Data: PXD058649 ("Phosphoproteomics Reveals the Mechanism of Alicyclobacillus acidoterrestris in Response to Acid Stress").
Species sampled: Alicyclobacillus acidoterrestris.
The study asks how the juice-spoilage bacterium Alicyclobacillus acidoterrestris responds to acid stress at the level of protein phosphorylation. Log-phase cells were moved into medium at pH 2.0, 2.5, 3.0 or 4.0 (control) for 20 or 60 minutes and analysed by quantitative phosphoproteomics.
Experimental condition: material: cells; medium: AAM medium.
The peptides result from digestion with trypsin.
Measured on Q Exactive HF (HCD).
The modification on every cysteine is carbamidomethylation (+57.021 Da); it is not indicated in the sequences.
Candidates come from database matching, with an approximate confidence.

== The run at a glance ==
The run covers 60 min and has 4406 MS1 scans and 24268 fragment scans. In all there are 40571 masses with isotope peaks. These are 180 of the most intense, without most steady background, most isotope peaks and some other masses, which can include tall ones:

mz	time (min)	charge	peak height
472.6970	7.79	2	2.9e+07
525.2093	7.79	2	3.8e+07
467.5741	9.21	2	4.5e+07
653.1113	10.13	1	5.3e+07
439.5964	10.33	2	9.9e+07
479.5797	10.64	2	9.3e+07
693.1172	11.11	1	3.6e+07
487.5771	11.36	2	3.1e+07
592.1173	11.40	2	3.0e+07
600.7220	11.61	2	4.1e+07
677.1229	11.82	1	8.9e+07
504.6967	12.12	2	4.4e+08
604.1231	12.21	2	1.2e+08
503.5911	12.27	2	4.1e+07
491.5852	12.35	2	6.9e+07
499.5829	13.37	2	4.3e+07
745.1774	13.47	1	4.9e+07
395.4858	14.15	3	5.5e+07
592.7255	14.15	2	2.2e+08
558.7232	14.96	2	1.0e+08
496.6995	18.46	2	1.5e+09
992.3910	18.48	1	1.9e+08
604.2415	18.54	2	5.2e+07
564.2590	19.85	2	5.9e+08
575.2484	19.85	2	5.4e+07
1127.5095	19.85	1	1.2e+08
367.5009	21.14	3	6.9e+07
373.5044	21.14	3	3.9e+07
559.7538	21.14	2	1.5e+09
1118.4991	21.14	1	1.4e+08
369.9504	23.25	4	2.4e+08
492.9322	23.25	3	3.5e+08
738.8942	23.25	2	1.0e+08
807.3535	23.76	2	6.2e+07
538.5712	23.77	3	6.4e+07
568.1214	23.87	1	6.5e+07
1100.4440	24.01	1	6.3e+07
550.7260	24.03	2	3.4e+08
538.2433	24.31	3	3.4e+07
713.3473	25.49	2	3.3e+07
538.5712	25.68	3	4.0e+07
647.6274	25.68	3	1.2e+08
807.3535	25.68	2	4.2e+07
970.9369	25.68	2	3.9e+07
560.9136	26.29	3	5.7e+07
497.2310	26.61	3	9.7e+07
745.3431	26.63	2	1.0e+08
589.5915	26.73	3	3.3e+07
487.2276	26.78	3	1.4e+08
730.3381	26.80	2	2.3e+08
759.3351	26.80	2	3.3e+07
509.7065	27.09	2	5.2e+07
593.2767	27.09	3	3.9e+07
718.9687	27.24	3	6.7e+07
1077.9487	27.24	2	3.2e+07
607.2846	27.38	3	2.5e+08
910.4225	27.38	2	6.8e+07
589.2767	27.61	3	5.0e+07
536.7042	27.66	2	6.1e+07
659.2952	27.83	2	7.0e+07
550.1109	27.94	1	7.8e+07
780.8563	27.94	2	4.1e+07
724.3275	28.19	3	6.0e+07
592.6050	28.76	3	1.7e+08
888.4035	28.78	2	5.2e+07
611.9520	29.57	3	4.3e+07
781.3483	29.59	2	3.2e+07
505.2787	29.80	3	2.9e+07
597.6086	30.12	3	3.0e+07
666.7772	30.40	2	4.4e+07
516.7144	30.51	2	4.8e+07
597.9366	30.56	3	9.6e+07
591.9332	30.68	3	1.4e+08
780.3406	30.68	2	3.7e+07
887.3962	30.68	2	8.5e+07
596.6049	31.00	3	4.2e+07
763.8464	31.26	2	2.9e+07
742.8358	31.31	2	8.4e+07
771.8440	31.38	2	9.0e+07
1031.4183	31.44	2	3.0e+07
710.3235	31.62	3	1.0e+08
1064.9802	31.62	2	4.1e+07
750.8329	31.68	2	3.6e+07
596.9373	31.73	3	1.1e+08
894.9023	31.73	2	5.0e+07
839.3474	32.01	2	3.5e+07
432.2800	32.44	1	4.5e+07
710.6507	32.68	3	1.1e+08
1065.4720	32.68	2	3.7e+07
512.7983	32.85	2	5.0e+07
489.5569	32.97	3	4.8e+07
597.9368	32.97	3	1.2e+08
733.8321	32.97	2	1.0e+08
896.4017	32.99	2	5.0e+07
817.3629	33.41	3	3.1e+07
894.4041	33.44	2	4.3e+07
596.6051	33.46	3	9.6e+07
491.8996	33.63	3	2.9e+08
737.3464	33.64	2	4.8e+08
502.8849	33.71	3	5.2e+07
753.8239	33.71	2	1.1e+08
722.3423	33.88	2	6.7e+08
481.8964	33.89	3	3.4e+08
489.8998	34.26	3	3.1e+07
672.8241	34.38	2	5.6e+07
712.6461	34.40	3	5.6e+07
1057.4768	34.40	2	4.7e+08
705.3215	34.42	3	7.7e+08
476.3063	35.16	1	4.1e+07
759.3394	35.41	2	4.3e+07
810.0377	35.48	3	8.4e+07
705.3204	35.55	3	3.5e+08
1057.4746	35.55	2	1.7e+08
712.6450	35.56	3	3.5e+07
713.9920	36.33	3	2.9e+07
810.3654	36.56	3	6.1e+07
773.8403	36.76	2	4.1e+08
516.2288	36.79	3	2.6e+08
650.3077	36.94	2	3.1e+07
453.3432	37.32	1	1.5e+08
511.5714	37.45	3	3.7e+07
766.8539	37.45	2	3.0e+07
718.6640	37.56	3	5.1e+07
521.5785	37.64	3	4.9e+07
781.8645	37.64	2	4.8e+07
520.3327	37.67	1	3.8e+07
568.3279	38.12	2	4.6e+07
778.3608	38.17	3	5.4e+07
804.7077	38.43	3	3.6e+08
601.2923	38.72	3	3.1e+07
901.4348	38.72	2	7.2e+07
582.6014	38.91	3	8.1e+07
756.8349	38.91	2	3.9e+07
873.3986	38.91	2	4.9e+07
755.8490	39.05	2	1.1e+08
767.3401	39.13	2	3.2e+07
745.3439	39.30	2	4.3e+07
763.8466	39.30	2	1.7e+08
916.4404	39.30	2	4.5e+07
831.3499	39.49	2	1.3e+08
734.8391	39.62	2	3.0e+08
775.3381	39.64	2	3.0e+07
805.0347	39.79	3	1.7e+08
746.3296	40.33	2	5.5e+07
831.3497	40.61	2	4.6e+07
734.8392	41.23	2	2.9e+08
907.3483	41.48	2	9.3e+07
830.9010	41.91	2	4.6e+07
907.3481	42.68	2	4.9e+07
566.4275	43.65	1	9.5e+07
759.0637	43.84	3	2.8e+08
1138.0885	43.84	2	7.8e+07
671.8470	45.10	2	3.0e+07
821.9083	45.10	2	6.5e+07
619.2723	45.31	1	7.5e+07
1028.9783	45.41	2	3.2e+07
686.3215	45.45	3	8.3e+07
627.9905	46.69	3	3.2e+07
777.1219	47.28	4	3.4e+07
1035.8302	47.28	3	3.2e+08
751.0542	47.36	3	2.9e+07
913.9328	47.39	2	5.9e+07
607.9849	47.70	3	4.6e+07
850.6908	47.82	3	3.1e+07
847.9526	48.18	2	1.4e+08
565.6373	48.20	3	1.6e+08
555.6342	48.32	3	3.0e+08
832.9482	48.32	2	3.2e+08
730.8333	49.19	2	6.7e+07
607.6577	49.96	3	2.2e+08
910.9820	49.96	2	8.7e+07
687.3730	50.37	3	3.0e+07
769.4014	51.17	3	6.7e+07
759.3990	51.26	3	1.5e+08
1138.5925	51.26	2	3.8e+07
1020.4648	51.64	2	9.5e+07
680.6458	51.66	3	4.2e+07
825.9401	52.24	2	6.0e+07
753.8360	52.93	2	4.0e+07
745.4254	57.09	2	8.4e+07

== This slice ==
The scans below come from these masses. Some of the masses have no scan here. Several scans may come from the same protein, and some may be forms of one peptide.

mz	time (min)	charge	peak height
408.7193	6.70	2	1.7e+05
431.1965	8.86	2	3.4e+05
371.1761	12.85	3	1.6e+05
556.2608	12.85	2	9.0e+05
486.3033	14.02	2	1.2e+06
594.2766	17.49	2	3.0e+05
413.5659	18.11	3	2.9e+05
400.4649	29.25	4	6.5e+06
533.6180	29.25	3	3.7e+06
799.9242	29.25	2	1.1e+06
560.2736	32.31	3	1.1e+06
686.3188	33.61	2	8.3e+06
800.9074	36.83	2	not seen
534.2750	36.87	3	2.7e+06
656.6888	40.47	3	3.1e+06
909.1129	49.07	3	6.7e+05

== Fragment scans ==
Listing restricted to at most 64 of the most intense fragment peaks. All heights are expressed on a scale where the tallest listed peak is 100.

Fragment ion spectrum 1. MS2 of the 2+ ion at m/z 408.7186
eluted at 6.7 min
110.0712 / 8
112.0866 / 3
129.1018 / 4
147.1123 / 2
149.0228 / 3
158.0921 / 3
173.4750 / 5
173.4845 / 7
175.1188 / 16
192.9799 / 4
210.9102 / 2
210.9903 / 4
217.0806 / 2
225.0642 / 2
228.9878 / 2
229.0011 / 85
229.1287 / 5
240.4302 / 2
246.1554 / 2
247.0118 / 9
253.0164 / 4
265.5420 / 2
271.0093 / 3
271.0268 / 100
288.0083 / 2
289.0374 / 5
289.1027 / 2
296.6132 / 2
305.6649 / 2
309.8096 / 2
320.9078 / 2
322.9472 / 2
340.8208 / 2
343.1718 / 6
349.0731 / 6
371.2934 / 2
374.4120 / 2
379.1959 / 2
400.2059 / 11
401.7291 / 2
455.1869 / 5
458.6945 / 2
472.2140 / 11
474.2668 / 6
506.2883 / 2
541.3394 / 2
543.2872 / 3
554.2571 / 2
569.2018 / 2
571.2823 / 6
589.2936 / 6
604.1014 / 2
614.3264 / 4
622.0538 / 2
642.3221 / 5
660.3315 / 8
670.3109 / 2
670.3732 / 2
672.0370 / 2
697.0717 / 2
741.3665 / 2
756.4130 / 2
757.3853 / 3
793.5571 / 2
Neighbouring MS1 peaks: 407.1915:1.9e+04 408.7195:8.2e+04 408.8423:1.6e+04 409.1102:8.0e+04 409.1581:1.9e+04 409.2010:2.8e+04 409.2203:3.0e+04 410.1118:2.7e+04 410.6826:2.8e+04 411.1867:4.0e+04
Proposed peptide: RADEVAR
Match confidence: 99%
Source protein: Small ribosomal subunit protein uS5 (rpsE, T0D831)
What each peak is: y(1)+ +R at 175.1188 | y(2)+ +A at 246.1554 | y(4)+ +EV at 474.2668 | y(5)+ +D at 589.2936 | y(6)+ +A at 660.3315 | b(3)+ +RAD at 343.1718 | b(4)+ +E at 472.2140 | b(5)+ +V at 571.2823 | b(6)+ +A at 642.3221 | y(1)-NH3+ at 158.0921 | y(2)-NH3+ at 229.1287 | b(4)-NH3+ at 455.1869 | b(5)-NH3+ at 554.2571 | a(5)+ at 543.2872 | a(6)+ at 614.3264 | prec-NH3++ at 400.2059 | R-NH3 immonium at 112.0866

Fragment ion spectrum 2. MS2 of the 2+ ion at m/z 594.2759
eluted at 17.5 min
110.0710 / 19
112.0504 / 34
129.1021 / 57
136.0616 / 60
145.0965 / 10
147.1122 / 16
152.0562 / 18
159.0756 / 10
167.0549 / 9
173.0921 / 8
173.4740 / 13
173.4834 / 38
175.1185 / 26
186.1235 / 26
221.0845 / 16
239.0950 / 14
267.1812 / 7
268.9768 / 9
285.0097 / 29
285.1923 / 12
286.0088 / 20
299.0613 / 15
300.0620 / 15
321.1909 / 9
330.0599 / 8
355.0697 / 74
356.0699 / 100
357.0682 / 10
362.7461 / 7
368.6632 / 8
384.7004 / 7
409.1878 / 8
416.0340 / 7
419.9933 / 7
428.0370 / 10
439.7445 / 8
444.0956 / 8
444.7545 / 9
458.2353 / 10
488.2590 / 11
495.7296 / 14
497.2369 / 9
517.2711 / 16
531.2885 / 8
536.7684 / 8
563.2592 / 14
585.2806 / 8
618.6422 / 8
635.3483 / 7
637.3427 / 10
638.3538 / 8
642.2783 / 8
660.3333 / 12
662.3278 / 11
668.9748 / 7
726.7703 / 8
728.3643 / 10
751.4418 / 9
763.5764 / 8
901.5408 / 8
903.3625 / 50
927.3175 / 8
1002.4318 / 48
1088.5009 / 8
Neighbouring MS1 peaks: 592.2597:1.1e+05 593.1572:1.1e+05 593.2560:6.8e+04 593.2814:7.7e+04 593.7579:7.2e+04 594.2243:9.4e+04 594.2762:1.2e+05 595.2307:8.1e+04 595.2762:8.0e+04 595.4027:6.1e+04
Proposed peptide: GKVY(+79.97)ENIER
Match confidence: 85%
Source protein: GTPase Der (der, T0BQ49)
What each peak is: y(1)+ +R at 175.1185 | y(4)+ +NIE at 531.2885 | y(5)+ +E at 660.3333 | y(6)+ +Y(+79.97) at 903.3625 | y(7)+ +V at 1002.4318 | b(2)+ +GK at 186.1235 | b(3)+ +V at 285.1923 | b(3)-H2O+ at 267.1812

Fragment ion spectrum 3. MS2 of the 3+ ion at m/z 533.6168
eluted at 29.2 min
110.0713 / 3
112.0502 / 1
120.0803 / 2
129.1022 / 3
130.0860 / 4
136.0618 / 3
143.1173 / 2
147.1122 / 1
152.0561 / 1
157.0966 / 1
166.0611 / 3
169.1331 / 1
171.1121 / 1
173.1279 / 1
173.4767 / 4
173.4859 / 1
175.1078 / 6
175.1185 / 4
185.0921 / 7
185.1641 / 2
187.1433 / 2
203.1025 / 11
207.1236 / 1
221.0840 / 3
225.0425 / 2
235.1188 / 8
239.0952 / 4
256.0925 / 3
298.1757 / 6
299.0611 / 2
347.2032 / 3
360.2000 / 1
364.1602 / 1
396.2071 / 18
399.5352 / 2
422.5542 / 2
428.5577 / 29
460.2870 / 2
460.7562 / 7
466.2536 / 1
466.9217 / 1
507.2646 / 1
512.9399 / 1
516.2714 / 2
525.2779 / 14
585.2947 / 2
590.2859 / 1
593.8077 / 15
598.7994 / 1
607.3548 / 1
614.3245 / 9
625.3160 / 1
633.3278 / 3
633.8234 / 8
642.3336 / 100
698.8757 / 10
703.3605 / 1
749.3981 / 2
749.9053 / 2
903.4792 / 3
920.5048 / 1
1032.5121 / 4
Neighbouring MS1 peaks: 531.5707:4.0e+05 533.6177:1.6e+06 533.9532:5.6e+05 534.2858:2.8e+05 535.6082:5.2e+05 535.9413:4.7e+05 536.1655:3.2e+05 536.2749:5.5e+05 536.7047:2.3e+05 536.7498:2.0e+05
Proposed peptide: TTIPHESLGRFGAGR
Match confidence: 99%
Source protein: Small ribosomal subunit protein uS5 (rpsE, T0D831)
What each peak is: y(1)+ +R at 175.1185 | y(4)+ +GAG at 360.2000 | y(5)+ +F at 507.2646 | y(9)+ at 920.5048 | y(9)++ at 460.7562 | y(10)++ +E at 525.2779 | y(11)++ +H at 593.8077 | y(12)++ +P at 642.3336 | y(12)+++ at 428.5577 | y(13)++ +I at 698.8757 | y(13)+++ at 466.2536 | y(14)++ +T at 749.3981 | b(2)+ +TT at 203.1025 | y(7)-NH3+ at 703.3605 | y(9)-NH3+ at 903.4792 | y(10)-NH3+ at 1032.5121 | y(10)-H2O++ at 516.2714 | y(11)-NH3++ at 585.2947 | y(12)-H2O++ at 633.3278 | y(12)-NH3++ at 633.8234 | b(2)-H2O+ at 185.0921 | b(3)-H2O+ at 298.1757 | a(2)+ at 175.1078 | int LG-CO at 143.1173 | int LG at 171.1121 | int PH-CO at 207.1236 | int PH at 235.1188 | int PHE at 364.1602 | H immonium at 110.0713 | F immonium at 120.0803 | y(14)++ isotope at 749.9053

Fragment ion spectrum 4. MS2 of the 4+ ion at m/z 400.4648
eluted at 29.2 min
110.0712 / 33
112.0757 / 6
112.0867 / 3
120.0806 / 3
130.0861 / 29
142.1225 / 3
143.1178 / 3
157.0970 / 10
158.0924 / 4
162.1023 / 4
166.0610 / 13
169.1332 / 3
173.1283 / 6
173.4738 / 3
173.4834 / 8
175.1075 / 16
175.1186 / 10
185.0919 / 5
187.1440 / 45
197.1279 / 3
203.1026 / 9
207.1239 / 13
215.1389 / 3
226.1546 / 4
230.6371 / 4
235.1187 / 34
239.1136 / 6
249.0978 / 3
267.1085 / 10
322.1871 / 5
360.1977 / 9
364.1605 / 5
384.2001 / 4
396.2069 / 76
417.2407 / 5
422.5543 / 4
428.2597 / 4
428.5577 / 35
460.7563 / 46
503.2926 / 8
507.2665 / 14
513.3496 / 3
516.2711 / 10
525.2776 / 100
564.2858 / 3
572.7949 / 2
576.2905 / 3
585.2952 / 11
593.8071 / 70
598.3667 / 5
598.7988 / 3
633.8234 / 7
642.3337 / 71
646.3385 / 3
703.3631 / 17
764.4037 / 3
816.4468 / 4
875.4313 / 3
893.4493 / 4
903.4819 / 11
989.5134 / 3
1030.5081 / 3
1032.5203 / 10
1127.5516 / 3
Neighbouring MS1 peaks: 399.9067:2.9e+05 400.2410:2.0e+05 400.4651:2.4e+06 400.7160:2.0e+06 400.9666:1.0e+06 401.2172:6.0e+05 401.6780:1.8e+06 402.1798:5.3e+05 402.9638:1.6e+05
Same neutral mass as scan 3, at another charge and at about the same time. Shared peaks include that scan's y(1)+, y(4)+, y(5)+, y(9)++, y(10)++, y(11)++, y(12)++ and y(12)+++.
Proposed peptide: TTIPHESLGRFGAGR
Match confidence: 99%
Source protein: Small ribosomal subunit protein uS5 (rpsE, T0D831)
What each peak is: y(1)+ +R at 175.1186 | y(4)+ +GAG at 360.1977 | y(5)+ +F at 507.2665 | y(8)++ +LGR at 417.2407 | y(9)++ +S at 460.7563 | y(10)++ +E at 525.2776 | y(11)++ +H at 593.8071 | y(11)+++ at 396.2069 | y(12)++ +P at 642.3337 | y(12)+++ at 428.5577 | b(2)+ +TT at 203.1026 | y(1)-NH3+ at 158.0924 | y(6)-NH3+ at 646.3385 | y(7)-NH3+ at 703.3631 | y(8)-NH3+ at 816.4468 | y(9)-NH3+ at 903.4819 | y(10)-NH3+ at 1032.5203 | y(10)-H2O++ at 516.2711 | y(11)-NH3++ at 585.2952 | y(12)-NH3++ at 633.8234 | b(2)-H2O+ at 185.0919 | a(2)+ at 175.1075 | int TI-CO at 187.1440 | int TI-H2O at 197.1279 | int PH-CO at 207.1239 | int TI at 215.1389 | int PH at 235.1187 | int HE-CO at 239.1136 | int HE-H2O at 249.0978 | int HE at 267.1085 | int PHE at 364.1605 | H immonium at 110.0712 | R-NH3 immonium at 112.0867 | F immonium at 120.0806

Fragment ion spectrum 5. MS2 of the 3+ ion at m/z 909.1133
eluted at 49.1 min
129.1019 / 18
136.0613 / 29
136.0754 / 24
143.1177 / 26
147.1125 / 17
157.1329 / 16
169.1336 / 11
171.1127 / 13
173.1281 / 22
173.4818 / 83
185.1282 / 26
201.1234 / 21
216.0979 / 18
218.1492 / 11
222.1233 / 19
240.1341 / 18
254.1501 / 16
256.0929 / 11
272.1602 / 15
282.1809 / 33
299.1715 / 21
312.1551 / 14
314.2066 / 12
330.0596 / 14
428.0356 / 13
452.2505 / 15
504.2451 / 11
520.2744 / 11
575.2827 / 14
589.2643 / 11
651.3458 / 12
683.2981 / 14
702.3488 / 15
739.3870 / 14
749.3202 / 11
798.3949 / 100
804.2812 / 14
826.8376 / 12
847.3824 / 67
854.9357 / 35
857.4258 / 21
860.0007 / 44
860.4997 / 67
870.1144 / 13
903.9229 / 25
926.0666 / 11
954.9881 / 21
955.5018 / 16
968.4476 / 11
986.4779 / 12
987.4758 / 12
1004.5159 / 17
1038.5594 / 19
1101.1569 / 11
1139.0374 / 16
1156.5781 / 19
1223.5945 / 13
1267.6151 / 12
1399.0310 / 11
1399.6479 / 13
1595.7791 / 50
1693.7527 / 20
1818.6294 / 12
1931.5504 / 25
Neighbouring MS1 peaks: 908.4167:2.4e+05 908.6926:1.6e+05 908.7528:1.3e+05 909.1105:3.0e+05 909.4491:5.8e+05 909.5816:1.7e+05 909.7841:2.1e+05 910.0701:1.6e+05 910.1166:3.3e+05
Proposed peptide: LANTGYVSILPVDQGIEHS(+79.97)AGASFAK
Match confidence: 99%
Source protein: fructose-bisphosphate aldolase (K1I37_16245, T0CVP0)
What each peak is: y(1)+ +K at 147.1125 | y(2)+ +A at 218.1492 | y(4)+ +SF at 452.2505 | y(7)+ +AGA at 651.3458 | y(14)++ at 749.3202 | y(16)+ +PV at 1693.7527 | y(16)++ at 847.3824 | y(17)++ +L at 903.9229 | b(2)+ +LA at 185.1282 | b(3)+ +N at 299.1715 | y(1)-H2O+ at 129.1019 | y(2)-NH3+ at 201.1234 | y(9)-H3PO4+ at 857.4258 | y(12)-H3PO4+ at 1156.5781 | y(13)-NH3++ at 683.2981 | y(14)-H3PO4+ at 1399.6479 | y(16)-H3PO4+ at 1595.7791 | y(16)-H3PO4++ at 798.3949 | y(17)-H3PO4++ at 854.9357 | y(19)-H3PO4++ at 954.9881 | b(7)-NH3+ at 702.3488 | a(2)+ at 157.1329 | int GI-CO at 143.1177 | int GI at 171.1127 | int NT at 216.0979 | int PVD at 312.1551 | int SIL at 314.2066 | Y immonium at 136.0754

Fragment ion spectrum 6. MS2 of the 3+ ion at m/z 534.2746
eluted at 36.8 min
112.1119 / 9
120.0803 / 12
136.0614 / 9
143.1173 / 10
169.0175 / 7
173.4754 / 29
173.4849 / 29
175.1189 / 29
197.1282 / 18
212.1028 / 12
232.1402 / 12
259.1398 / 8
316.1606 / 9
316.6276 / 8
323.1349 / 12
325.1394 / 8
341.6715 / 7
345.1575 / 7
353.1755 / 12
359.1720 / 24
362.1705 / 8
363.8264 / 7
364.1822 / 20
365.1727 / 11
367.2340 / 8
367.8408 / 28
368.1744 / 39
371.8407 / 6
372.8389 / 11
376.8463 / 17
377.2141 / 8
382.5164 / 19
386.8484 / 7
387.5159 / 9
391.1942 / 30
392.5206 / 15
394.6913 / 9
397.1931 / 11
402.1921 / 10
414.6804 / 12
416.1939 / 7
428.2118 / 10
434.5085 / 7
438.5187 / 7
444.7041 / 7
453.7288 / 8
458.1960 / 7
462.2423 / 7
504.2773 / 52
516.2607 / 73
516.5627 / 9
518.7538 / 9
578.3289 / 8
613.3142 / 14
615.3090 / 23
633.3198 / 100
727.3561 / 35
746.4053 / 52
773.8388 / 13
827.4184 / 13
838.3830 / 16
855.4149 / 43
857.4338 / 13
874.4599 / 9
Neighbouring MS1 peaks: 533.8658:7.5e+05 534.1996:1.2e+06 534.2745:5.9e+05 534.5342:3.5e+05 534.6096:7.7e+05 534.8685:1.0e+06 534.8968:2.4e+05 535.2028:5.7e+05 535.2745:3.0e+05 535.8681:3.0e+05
Proposed peptide: MRIDPNQLELSER
Match confidence: 99%
Source protein: Small ribosomal subunit protein uS5 (rpsE, T0D831)
What each peak is: y(1)+ +R at 175.1189 | y(3)+ +SE at 391.1942 | y(4)+ +L at 504.2773 | y(5)+ +E at 633.3198 | y(6)+ +L at 746.4053 | y(7)+ +Q at 874.4599 | b(4)+ at 516.2607 | b(5)+ +P at 613.3142 | b(6)+ +N at 727.3561 | b(6)++ at 364.1822 | b(7)+ +Q at 855.4149 | b(7)++ at 428.2118 | y(5)-H2O+ at 615.3090 | y(7)-NH3+ at 857.4338 | b(7)-NH3+ at 838.3830 | a(7)+ at 827.4184 | int PN at 212.1028

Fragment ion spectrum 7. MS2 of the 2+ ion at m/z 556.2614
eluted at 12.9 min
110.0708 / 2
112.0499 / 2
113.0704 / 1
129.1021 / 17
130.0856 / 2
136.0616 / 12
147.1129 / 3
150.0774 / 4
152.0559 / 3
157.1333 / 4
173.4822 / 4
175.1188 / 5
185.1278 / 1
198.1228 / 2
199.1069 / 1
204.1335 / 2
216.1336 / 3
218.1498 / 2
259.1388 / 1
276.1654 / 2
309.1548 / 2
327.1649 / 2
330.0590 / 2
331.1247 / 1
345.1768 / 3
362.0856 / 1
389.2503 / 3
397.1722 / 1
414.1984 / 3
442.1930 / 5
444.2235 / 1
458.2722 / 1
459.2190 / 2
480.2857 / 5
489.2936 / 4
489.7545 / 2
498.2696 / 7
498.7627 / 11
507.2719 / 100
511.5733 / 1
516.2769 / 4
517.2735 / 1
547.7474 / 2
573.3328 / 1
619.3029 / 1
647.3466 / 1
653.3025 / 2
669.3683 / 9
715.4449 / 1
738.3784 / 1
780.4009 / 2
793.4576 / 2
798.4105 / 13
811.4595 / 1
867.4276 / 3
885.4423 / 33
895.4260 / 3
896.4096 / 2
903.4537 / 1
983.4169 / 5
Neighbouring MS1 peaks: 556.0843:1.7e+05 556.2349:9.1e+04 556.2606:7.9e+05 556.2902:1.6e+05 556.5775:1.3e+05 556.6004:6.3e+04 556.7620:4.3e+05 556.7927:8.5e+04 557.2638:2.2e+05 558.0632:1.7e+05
Proposed peptide: KSENPS(+79.97)ITR
Match confidence: 99%
Source protein: ATP-dependent Clp protease ATP-binding subunit ClpX (clpX, T0C7U9)
What each peak is: y(1)+ +R at 175.1188 | y(2)+ +T at 276.1654 | y(3)+ +I at 389.2503 | y(5)+ +PS(+79.97) at 653.3025 | y(8)+ +SEN at 983.4169 | b(2)+ +KS at 216.1336 | b(3)+ +E at 345.1768 | b(4)+ +N at 459.2190 | y(2)-NH3+ at 259.1388 | y(4)-H3PO4+ at 458.2722 | y(6)-H3PO4+ at 669.3683 | y(7)-H3PO4+ at 798.4105 | y(8)-H3PO4+ at 885.4423 | b(2)-H2O+ at 198.1228 | b(2)-NH3+ at 199.1069 | b(3)-H2O+ at 327.1649 | b(4)-NH3+ at 442.1930 | b(7)-H3PO4+ at 738.3784 | prec-H3PO4++ at 507.2719 | prec-NH3++ at 547.7474 | int SEN at 331.1247

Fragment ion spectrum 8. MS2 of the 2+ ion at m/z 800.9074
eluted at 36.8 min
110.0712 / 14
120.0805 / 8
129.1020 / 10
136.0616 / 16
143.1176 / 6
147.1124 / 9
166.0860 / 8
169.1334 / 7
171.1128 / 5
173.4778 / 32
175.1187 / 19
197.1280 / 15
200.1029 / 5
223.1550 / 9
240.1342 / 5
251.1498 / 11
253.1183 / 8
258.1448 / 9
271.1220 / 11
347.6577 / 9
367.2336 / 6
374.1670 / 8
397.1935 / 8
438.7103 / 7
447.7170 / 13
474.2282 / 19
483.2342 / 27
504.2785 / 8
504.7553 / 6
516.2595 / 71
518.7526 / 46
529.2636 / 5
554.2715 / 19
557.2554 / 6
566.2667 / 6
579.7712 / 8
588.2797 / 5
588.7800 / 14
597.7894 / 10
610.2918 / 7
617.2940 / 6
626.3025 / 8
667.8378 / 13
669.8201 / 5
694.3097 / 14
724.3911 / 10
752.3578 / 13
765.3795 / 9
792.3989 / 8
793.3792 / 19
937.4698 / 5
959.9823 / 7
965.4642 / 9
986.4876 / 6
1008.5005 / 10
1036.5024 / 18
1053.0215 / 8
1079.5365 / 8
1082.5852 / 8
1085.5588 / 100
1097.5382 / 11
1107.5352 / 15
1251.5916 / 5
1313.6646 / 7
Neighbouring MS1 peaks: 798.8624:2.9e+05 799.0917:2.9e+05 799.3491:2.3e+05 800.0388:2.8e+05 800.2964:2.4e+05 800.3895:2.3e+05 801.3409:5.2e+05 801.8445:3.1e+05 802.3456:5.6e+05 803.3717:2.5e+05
The same neutral mass as scan 6, in a different charge state and at about the same time. The peaks in common include that scan's b(4)+, y(1)+ and y(4)+.
Proposed peptide: MRIDPNQLELSER
Match confidence: 90%
Source protein: Small ribosomal subunit protein uS5 (rpsE, T0D831)
What each peak is: y(1)+ +R at 175.1187 | y(4)+ +LSE at 504.2785 | y(9)+ at 1085.5588 | y(11)+ +ID at 1313.6646 | b(4)+ at 516.2595 | b(9)+ at 1097.5382 | y(3)-NH3+ at 374.1670 | b(2)-NH3+ at 271.1220 | b(9)-H2O+ at 1079.5365 | prec-NH3++ at 792.3989

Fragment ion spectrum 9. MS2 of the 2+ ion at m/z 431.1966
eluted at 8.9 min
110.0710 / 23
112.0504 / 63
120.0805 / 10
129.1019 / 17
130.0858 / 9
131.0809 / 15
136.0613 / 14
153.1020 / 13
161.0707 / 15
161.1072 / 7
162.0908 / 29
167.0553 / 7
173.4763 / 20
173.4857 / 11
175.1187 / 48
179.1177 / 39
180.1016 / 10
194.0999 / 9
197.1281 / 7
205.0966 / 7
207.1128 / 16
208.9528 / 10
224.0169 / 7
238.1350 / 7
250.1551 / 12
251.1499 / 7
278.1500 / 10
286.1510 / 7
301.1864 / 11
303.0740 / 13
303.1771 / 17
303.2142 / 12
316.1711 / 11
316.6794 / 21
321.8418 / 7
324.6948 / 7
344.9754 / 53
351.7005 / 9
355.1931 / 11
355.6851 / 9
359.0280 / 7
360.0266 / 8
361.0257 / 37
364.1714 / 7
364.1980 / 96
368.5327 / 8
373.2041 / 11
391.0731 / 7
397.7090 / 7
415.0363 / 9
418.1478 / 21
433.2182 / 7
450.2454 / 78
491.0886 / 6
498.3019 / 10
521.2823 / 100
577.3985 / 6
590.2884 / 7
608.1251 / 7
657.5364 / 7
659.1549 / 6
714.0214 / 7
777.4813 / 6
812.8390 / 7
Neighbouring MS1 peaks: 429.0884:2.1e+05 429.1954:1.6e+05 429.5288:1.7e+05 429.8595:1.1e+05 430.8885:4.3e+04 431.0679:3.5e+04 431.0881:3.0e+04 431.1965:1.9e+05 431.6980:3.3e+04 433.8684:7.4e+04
Proposed peptide: none found

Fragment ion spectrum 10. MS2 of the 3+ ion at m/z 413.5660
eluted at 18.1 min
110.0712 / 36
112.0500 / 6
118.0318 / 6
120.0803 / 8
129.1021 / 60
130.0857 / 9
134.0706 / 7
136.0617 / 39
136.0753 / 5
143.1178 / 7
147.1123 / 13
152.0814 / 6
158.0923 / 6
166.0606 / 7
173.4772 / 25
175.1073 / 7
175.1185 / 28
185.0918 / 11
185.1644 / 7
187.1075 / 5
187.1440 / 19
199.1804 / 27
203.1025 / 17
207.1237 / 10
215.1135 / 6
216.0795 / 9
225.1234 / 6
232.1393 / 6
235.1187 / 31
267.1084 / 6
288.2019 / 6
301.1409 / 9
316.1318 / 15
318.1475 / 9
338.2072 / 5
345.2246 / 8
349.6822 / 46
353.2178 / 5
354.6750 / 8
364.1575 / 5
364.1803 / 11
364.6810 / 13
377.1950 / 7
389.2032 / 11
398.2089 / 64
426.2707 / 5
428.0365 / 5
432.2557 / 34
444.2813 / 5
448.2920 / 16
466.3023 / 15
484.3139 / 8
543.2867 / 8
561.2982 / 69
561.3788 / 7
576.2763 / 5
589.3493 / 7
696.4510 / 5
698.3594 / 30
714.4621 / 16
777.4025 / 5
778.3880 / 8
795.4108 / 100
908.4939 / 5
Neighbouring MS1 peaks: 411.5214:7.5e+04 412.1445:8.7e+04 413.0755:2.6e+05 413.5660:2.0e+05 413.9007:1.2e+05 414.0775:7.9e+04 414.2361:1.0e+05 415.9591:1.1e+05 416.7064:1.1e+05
Proposed peptide: KTTIPHESLGR
Match confidence: 99%
Source protein: Small ribosomal subunit protein uS5 (rpsE, T0D831)
What each peak is: y(1)+ +R at 175.1185 | y(2)+ +G at 232.1393 | y(3)+ +L at 345.2246 | y(4)+ +S at 432.2557 | y(5)+ +E at 561.2982 | y(6)+ +H at 698.3594 | y(6)++ at 349.6822 | y(7)+ +P at 795.4108 | y(7)++ at 398.2089 | y(8)+ +I at 908.4939 | b(4)+ at 444.2813 | y(1)-NH3+ at 158.0923 | y(2)-NH3+ at 215.1135 | y(5)-H2O+ at 543.2867 | y(7)-H2O+ at 777.4025 | y(7)-NH3+ at 778.3880 | y(7)-H2O++ at 389.2032 | b(4)-H2O+ at 426.2707 | int TT-CO at 175.1073 | int TT-H2O at 185.0918 | int TT at 203.1025 | int PH-CO at 207.1237 | int PH at 235.1187 | int HE at 267.1084 | H immonium at 110.0712

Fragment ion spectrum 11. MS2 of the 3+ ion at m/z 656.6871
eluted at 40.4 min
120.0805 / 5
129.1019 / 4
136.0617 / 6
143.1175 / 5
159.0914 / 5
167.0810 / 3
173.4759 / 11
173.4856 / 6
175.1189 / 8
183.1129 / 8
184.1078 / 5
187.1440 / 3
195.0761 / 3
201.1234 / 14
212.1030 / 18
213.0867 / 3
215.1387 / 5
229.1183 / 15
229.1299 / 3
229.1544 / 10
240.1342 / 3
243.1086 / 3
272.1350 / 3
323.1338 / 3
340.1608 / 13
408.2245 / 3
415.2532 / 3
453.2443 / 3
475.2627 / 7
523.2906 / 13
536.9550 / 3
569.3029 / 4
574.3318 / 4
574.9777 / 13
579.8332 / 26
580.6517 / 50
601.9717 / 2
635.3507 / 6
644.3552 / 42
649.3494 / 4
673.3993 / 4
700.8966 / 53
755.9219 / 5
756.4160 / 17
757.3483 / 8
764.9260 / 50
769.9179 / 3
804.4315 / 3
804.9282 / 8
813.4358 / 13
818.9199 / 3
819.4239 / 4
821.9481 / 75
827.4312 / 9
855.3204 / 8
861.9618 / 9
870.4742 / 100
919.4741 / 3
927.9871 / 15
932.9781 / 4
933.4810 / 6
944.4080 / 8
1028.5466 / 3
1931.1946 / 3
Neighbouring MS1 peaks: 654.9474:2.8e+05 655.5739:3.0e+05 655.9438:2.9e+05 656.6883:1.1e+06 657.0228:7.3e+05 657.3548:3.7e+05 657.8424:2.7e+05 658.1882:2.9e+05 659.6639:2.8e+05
Proposed peptide: IDPNQLELSERVVSVNR
Match confidence: 99%
Source protein: Small ribosomal subunit protein uS5 (rpsE, T0D831)
What each peak is: y(1)+ +R at 175.1189 | y(4)+ +SVN at 475.2627 | y(5)+ +V at 574.3318 | y(6)+ +V at 673.3993 | y(7)++ +R at 415.2532 | y(9)++ +SE at 523.2906 | y(10)++ +L at 579.8332 | y(11)++ +E at 644.3552 | y(12)++ +L at 700.8966 | y(13)++ +Q at 764.9260 | y(14)++ +N at 821.9481 | y(15)++ +P at 870.4742 | y(15)+++ at 580.6517 | y(16)++ +D at 927.9871 | b(2)+ +ID at 229.1183 | y(2)-NH3+ at 272.1350 | y(4)-H2O++ at 229.1299 | y(9)-NH3+ at 1028.5466 | y(11)-H2O++ at 635.3507 | y(13)-H2O++ at 755.9219 | y(13)-NH3++ at 756.4160 | y(14)-NH3++ at 813.4358 | y(15)-NH3++ at 861.9618 | y(16)-NH3++ at 919.4741 | a(2)+ at 201.1234 | int PN-CO at 184.1078 | int PN at 212.1030 | int DP at 213.0867 | int NQ at 243.1086 | int PNQ at 340.1608 | int PNQL at 453.2443

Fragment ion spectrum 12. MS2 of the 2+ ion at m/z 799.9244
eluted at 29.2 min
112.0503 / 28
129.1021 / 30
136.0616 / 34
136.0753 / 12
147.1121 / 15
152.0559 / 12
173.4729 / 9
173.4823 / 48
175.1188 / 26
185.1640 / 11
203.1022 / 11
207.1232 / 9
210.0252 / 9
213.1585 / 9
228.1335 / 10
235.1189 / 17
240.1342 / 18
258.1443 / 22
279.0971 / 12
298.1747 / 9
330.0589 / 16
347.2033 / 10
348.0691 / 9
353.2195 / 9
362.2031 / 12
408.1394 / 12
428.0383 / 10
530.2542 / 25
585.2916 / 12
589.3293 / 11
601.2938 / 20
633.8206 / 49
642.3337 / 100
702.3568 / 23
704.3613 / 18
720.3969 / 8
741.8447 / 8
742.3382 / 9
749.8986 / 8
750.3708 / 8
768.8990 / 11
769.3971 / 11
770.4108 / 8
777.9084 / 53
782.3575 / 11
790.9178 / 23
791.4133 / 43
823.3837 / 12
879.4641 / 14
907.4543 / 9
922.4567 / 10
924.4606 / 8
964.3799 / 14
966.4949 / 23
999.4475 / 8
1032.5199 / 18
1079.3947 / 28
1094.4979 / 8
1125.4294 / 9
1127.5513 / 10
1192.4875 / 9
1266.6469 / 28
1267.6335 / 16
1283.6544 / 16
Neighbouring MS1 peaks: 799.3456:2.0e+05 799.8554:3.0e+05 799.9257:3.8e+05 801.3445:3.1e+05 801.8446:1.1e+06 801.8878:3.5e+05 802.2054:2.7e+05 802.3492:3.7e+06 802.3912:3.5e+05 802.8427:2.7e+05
Same neutral mass as scan 4, in a different charge state and at about the same time. Shared peaks include scan 4's b(2)+, y(1)+ and y(12)++.
Proposed peptide: TTIPHESLGRFGAGR
Match confidence: 90%
Source protein: Small ribosomal subunit protein uS5 (rpsE, T0D831)
What each peak is: y(1)+ +R at 175.1188 | y(7)+ at 720.3969 | y(12)+ at 1283.6544 | y(12)++ at 642.3337 | b(2)+ +TT at 203.1022 | b(8)+ at 879.4641 | y(10)-NH3+ at 1032.5199 | y(11)-NH3++ at 585.2916 | y(12)-NH3+ at 1266.6469 | y(12)-NH3++ at 633.8206 | b(3)-H2O+ at 298.1747 | b(14)-NH3++ at 704.3613 | prec-H2O++ at 790.9178 | prec-NH3++ at 791.4133 | int SLG-H2O at 240.1342 | int SLG at 258.1443

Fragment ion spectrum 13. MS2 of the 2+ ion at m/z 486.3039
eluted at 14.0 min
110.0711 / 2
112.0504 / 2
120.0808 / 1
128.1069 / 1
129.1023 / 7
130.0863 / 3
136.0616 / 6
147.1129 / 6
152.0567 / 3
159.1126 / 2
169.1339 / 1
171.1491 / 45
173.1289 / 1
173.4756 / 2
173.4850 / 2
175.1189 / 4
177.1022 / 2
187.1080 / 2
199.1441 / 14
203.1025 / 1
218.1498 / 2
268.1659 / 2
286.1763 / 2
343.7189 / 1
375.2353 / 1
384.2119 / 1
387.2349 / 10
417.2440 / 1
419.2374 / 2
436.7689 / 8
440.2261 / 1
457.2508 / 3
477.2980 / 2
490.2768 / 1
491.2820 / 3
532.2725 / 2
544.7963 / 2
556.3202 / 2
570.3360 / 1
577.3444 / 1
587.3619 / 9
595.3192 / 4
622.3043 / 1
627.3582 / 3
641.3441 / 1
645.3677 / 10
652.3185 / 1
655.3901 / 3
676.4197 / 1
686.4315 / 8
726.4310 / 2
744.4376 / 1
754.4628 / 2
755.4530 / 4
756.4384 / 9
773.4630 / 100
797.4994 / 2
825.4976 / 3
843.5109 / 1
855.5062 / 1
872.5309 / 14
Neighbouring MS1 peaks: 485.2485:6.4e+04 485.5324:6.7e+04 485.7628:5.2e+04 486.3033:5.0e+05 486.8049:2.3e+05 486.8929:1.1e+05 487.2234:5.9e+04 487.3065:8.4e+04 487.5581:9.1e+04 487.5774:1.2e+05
Proposed peptide: VVSVNRVAK
Match confidence: 99%
Source protein: Small ribosomal subunit protein uS5 (rpsE, T0D831)
What each peak is: y(1)+ +K at 147.1129 | y(2)+ +A at 218.1498 | y(5)+ +NRV at 587.3619 | y(6)+ +V at 686.4315 | y(6)++ at 343.7189 | y(7)+ +S at 773.4630 | y(7)++ at 387.2349 | y(8)+ +V at 872.5309 | y(8)++ at 436.7689 | b(2)+ +VV at 199.1441 | b(3)+ +S at 286.1763 | b(6)+ +VNR at 655.3901 | b(7)+ +V at 754.4628 | b(8)+ +A at 825.4976 | y(1)-H2O+ at 129.1023 | y(1)-NH3+ at 130.0863 | y(5)-NH3+ at 570.3360 | y(7)-H2O+ at 755.4530 | y(7)-NH3+ at 756.4384 | y(8)-NH3+ at 855.5062 | b(3)-H2O+ at 268.1659 | a(2)+ at 171.1491 | a(8)+ at 797.4994 | prec-H2O++ at 477.2980 | int VS-CO at 159.1126 | int VS at 187.1080 | int SVNR at 457.2508

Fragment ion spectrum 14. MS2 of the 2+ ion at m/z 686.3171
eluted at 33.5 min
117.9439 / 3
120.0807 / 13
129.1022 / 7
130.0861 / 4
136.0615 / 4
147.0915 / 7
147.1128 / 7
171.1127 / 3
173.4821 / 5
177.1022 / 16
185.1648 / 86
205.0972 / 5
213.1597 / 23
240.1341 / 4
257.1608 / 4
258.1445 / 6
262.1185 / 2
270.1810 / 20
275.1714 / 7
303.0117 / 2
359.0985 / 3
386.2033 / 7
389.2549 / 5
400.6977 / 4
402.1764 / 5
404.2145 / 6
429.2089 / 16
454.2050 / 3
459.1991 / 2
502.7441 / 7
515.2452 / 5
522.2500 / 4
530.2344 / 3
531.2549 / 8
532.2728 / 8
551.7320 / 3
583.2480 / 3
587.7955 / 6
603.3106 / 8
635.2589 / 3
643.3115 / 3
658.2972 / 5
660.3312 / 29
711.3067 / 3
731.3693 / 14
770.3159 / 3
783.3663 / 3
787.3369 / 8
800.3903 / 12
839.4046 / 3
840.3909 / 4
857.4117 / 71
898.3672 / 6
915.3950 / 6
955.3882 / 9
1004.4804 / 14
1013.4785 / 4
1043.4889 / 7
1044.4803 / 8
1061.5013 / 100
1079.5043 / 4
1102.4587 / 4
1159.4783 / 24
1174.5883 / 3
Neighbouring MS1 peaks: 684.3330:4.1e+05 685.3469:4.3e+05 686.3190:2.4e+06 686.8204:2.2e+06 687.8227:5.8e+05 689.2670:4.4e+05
Proposed peptide: VIGFGS(+79.97)AGAQEQK
Match confidence: 99%
Source protein: ATP-dependent Clp protease ATP-binding subunit ClpX (clpX, T0C7U9)
What each peak is: y(1)+ +K at 147.1128 | y(2)+ +Q at 275.1714 | y(3)+ +E at 404.2145 | y(4)+ +Q at 532.2728 | y(5)+ +A at 603.3106 | y(6)+ +G at 660.3312 | y(7)+ +A at 731.3693 | y(8)+ +S(+79.97) at 898.3672 | y(9)+ +G at 955.3882 | y(10)+ +F at 1102.4587 | y(10)++ at 551.7320 | y(11)+ +G at 1159.4783 | b(2)+ +VI at 213.1597 | b(3)+ +G at 270.1810 | y(1)-H2O+ at 129.1022 | y(1)-NH3+ at 130.0861 | y(2)-H2O+ at 257.1608 | y(2)-NH3+ at 258.1445 | y(3)-H2O+ at 386.2033 | y(4)-NH3+ at 515.2452 | y(8)-H3PO4+ at 800.3903 | y(8)-H3PO4++ at 400.6977 | y(9)-H3PO4+ at 857.4117 | y(9)-H3PO4++ at 429.2089 | y(10)-H3PO4+ at 1004.4804 | y(10)-H3PO4++ at 502.7441 | y(11)-H3PO4+ at 1061.5013 | y(11)-H3PO4++ at 531.2549 | y(12)-H3PO4+ at 1174.5883 | y(12)-H3PO4++ at 587.7955 | a(2)+ at 185.1648 | int IG at 171.1127 | int GF-CO at 177.1022 | int GF at 205.0972 | int GFG at 262.1185 | F immonium at 120.0807

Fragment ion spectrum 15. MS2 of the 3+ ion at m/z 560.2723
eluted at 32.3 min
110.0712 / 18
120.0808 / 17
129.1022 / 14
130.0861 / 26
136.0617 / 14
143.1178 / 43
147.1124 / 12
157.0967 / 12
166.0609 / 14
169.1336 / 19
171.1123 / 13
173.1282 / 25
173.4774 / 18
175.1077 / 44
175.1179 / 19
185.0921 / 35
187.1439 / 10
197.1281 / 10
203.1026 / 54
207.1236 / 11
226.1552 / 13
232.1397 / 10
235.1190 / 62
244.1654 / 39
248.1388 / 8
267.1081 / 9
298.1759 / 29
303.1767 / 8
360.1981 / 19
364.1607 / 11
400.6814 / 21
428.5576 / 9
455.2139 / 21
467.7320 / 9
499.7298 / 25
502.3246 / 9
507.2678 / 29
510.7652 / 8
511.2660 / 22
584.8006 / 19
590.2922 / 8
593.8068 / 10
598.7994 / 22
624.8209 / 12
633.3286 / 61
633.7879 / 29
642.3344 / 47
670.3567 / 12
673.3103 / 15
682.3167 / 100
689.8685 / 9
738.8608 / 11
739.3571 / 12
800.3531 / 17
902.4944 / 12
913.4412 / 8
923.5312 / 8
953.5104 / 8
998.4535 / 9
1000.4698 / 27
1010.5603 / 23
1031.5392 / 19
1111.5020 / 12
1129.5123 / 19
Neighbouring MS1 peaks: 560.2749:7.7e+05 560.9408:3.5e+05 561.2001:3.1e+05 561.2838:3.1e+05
Against scan 12, the neutral mass is about 79.96 Da heavier. The peaks in common include scan 12's b(2)+ and y(1)+. Moved by the same mass, divided by the ion's charge: that scan's y(12)++ to 682.3167.
Proposed peptide: TTIPHES(+79.97)LGRFGAGR
Match confidence: 99%
Source protein: Small ribosomal subunit protein uS5 (rpsE, T0D831)
What each peak is: y(1)+ +R at 175.1179 | y(2)+ +G at 232.1397 | y(3)+ +A at 303.1767 | y(4)+ +G at 360.1981 | y(5)+ +F at 507.2678 | y(9)+ at 1000.4698 | y(10)+ +E at 1129.5123 | y(11)++ +H at 633.7879 | y(12)++ +P at 682.3167 | y(12)+++ at 455.2139 | y(13)++ +I at 738.8608 | b(2)+ +TT at 203.1026 | y(9)-H3PO4+ at 902.4944 | y(10)-H3PO4+ at 1031.5392 | y(10)-H2O+ at 1111.5020 | y(11)-H3PO4++ at 584.8006 | y(12)-H3PO4++ at 633.3286 | y(12)-H2O++ at 673.3103 | y(13)-H3PO4++ at 689.8685 | b(2)-H2O+ at 185.0921 | b(3)-H2O+ at 298.1759 | a(2)+ at 175.1077 | int LG-CO at 143.1178 | int LG at 171.1123 | int PH-CO at 207.1236 | int PH at 235.1190 | int HE at 267.1081 | int PHE at 364.1607 | H immonium at 110.0712 | F immonium at 120.0808 | y(13)++ isotope at 739.3571

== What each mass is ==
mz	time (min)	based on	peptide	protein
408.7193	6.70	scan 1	RADEVAR	rpsE
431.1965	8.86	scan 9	not assigned	-
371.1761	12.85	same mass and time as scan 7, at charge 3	KSENPS(+79.97)ITR	clpX
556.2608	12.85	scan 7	KSENPS(+79.97)ITR	clpX
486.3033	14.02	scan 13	VVSVNRVAK	rpsE
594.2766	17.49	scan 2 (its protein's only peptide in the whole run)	GKVY(+79.97)ENIER	der (rests on one peptide)
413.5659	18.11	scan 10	KTTIPHESLGR	rpsE
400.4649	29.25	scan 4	TTIPHESLGRFGAGR	rpsE
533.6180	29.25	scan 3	TTIPHESLGRFGAGR	rpsE
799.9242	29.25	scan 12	TTIPHESLGRFGAGR	rpsE
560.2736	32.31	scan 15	TTIPHES(+79.97)LGRFGAGR	rpsE
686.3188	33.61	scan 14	VIGFGS(+79.97)AGAQEQK	clpX
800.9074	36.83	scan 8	MRIDPNQLELSER	rpsE
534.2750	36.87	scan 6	MRIDPNQLELSER	rpsE
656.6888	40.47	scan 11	IDPNQLELSERVVSVNR	rpsE
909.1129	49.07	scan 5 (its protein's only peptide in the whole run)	LANTGYVSILPVDQGIEHS(+79.97)AGASFAK	fructose-bisphosphate aldolase (T0CVP0) (rests on one peptide)

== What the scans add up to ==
- Scans 1, 3, 4, 6, 8, 10, 11, 12, 13 and 15: 6 peptides of Small ribosomal subunit protein uS5 (rpsE, T0D831). These scans cover residues 1-22, 77-92 and 148-154 of its 165 residues.
- Scans 7 and 14: 2 peptides of ATP-dependent Clp protease ATP-binding subunit ClpX (clpX, T0C7U9). These scans cover residues 190-198 and 264-276 of its 425 residues.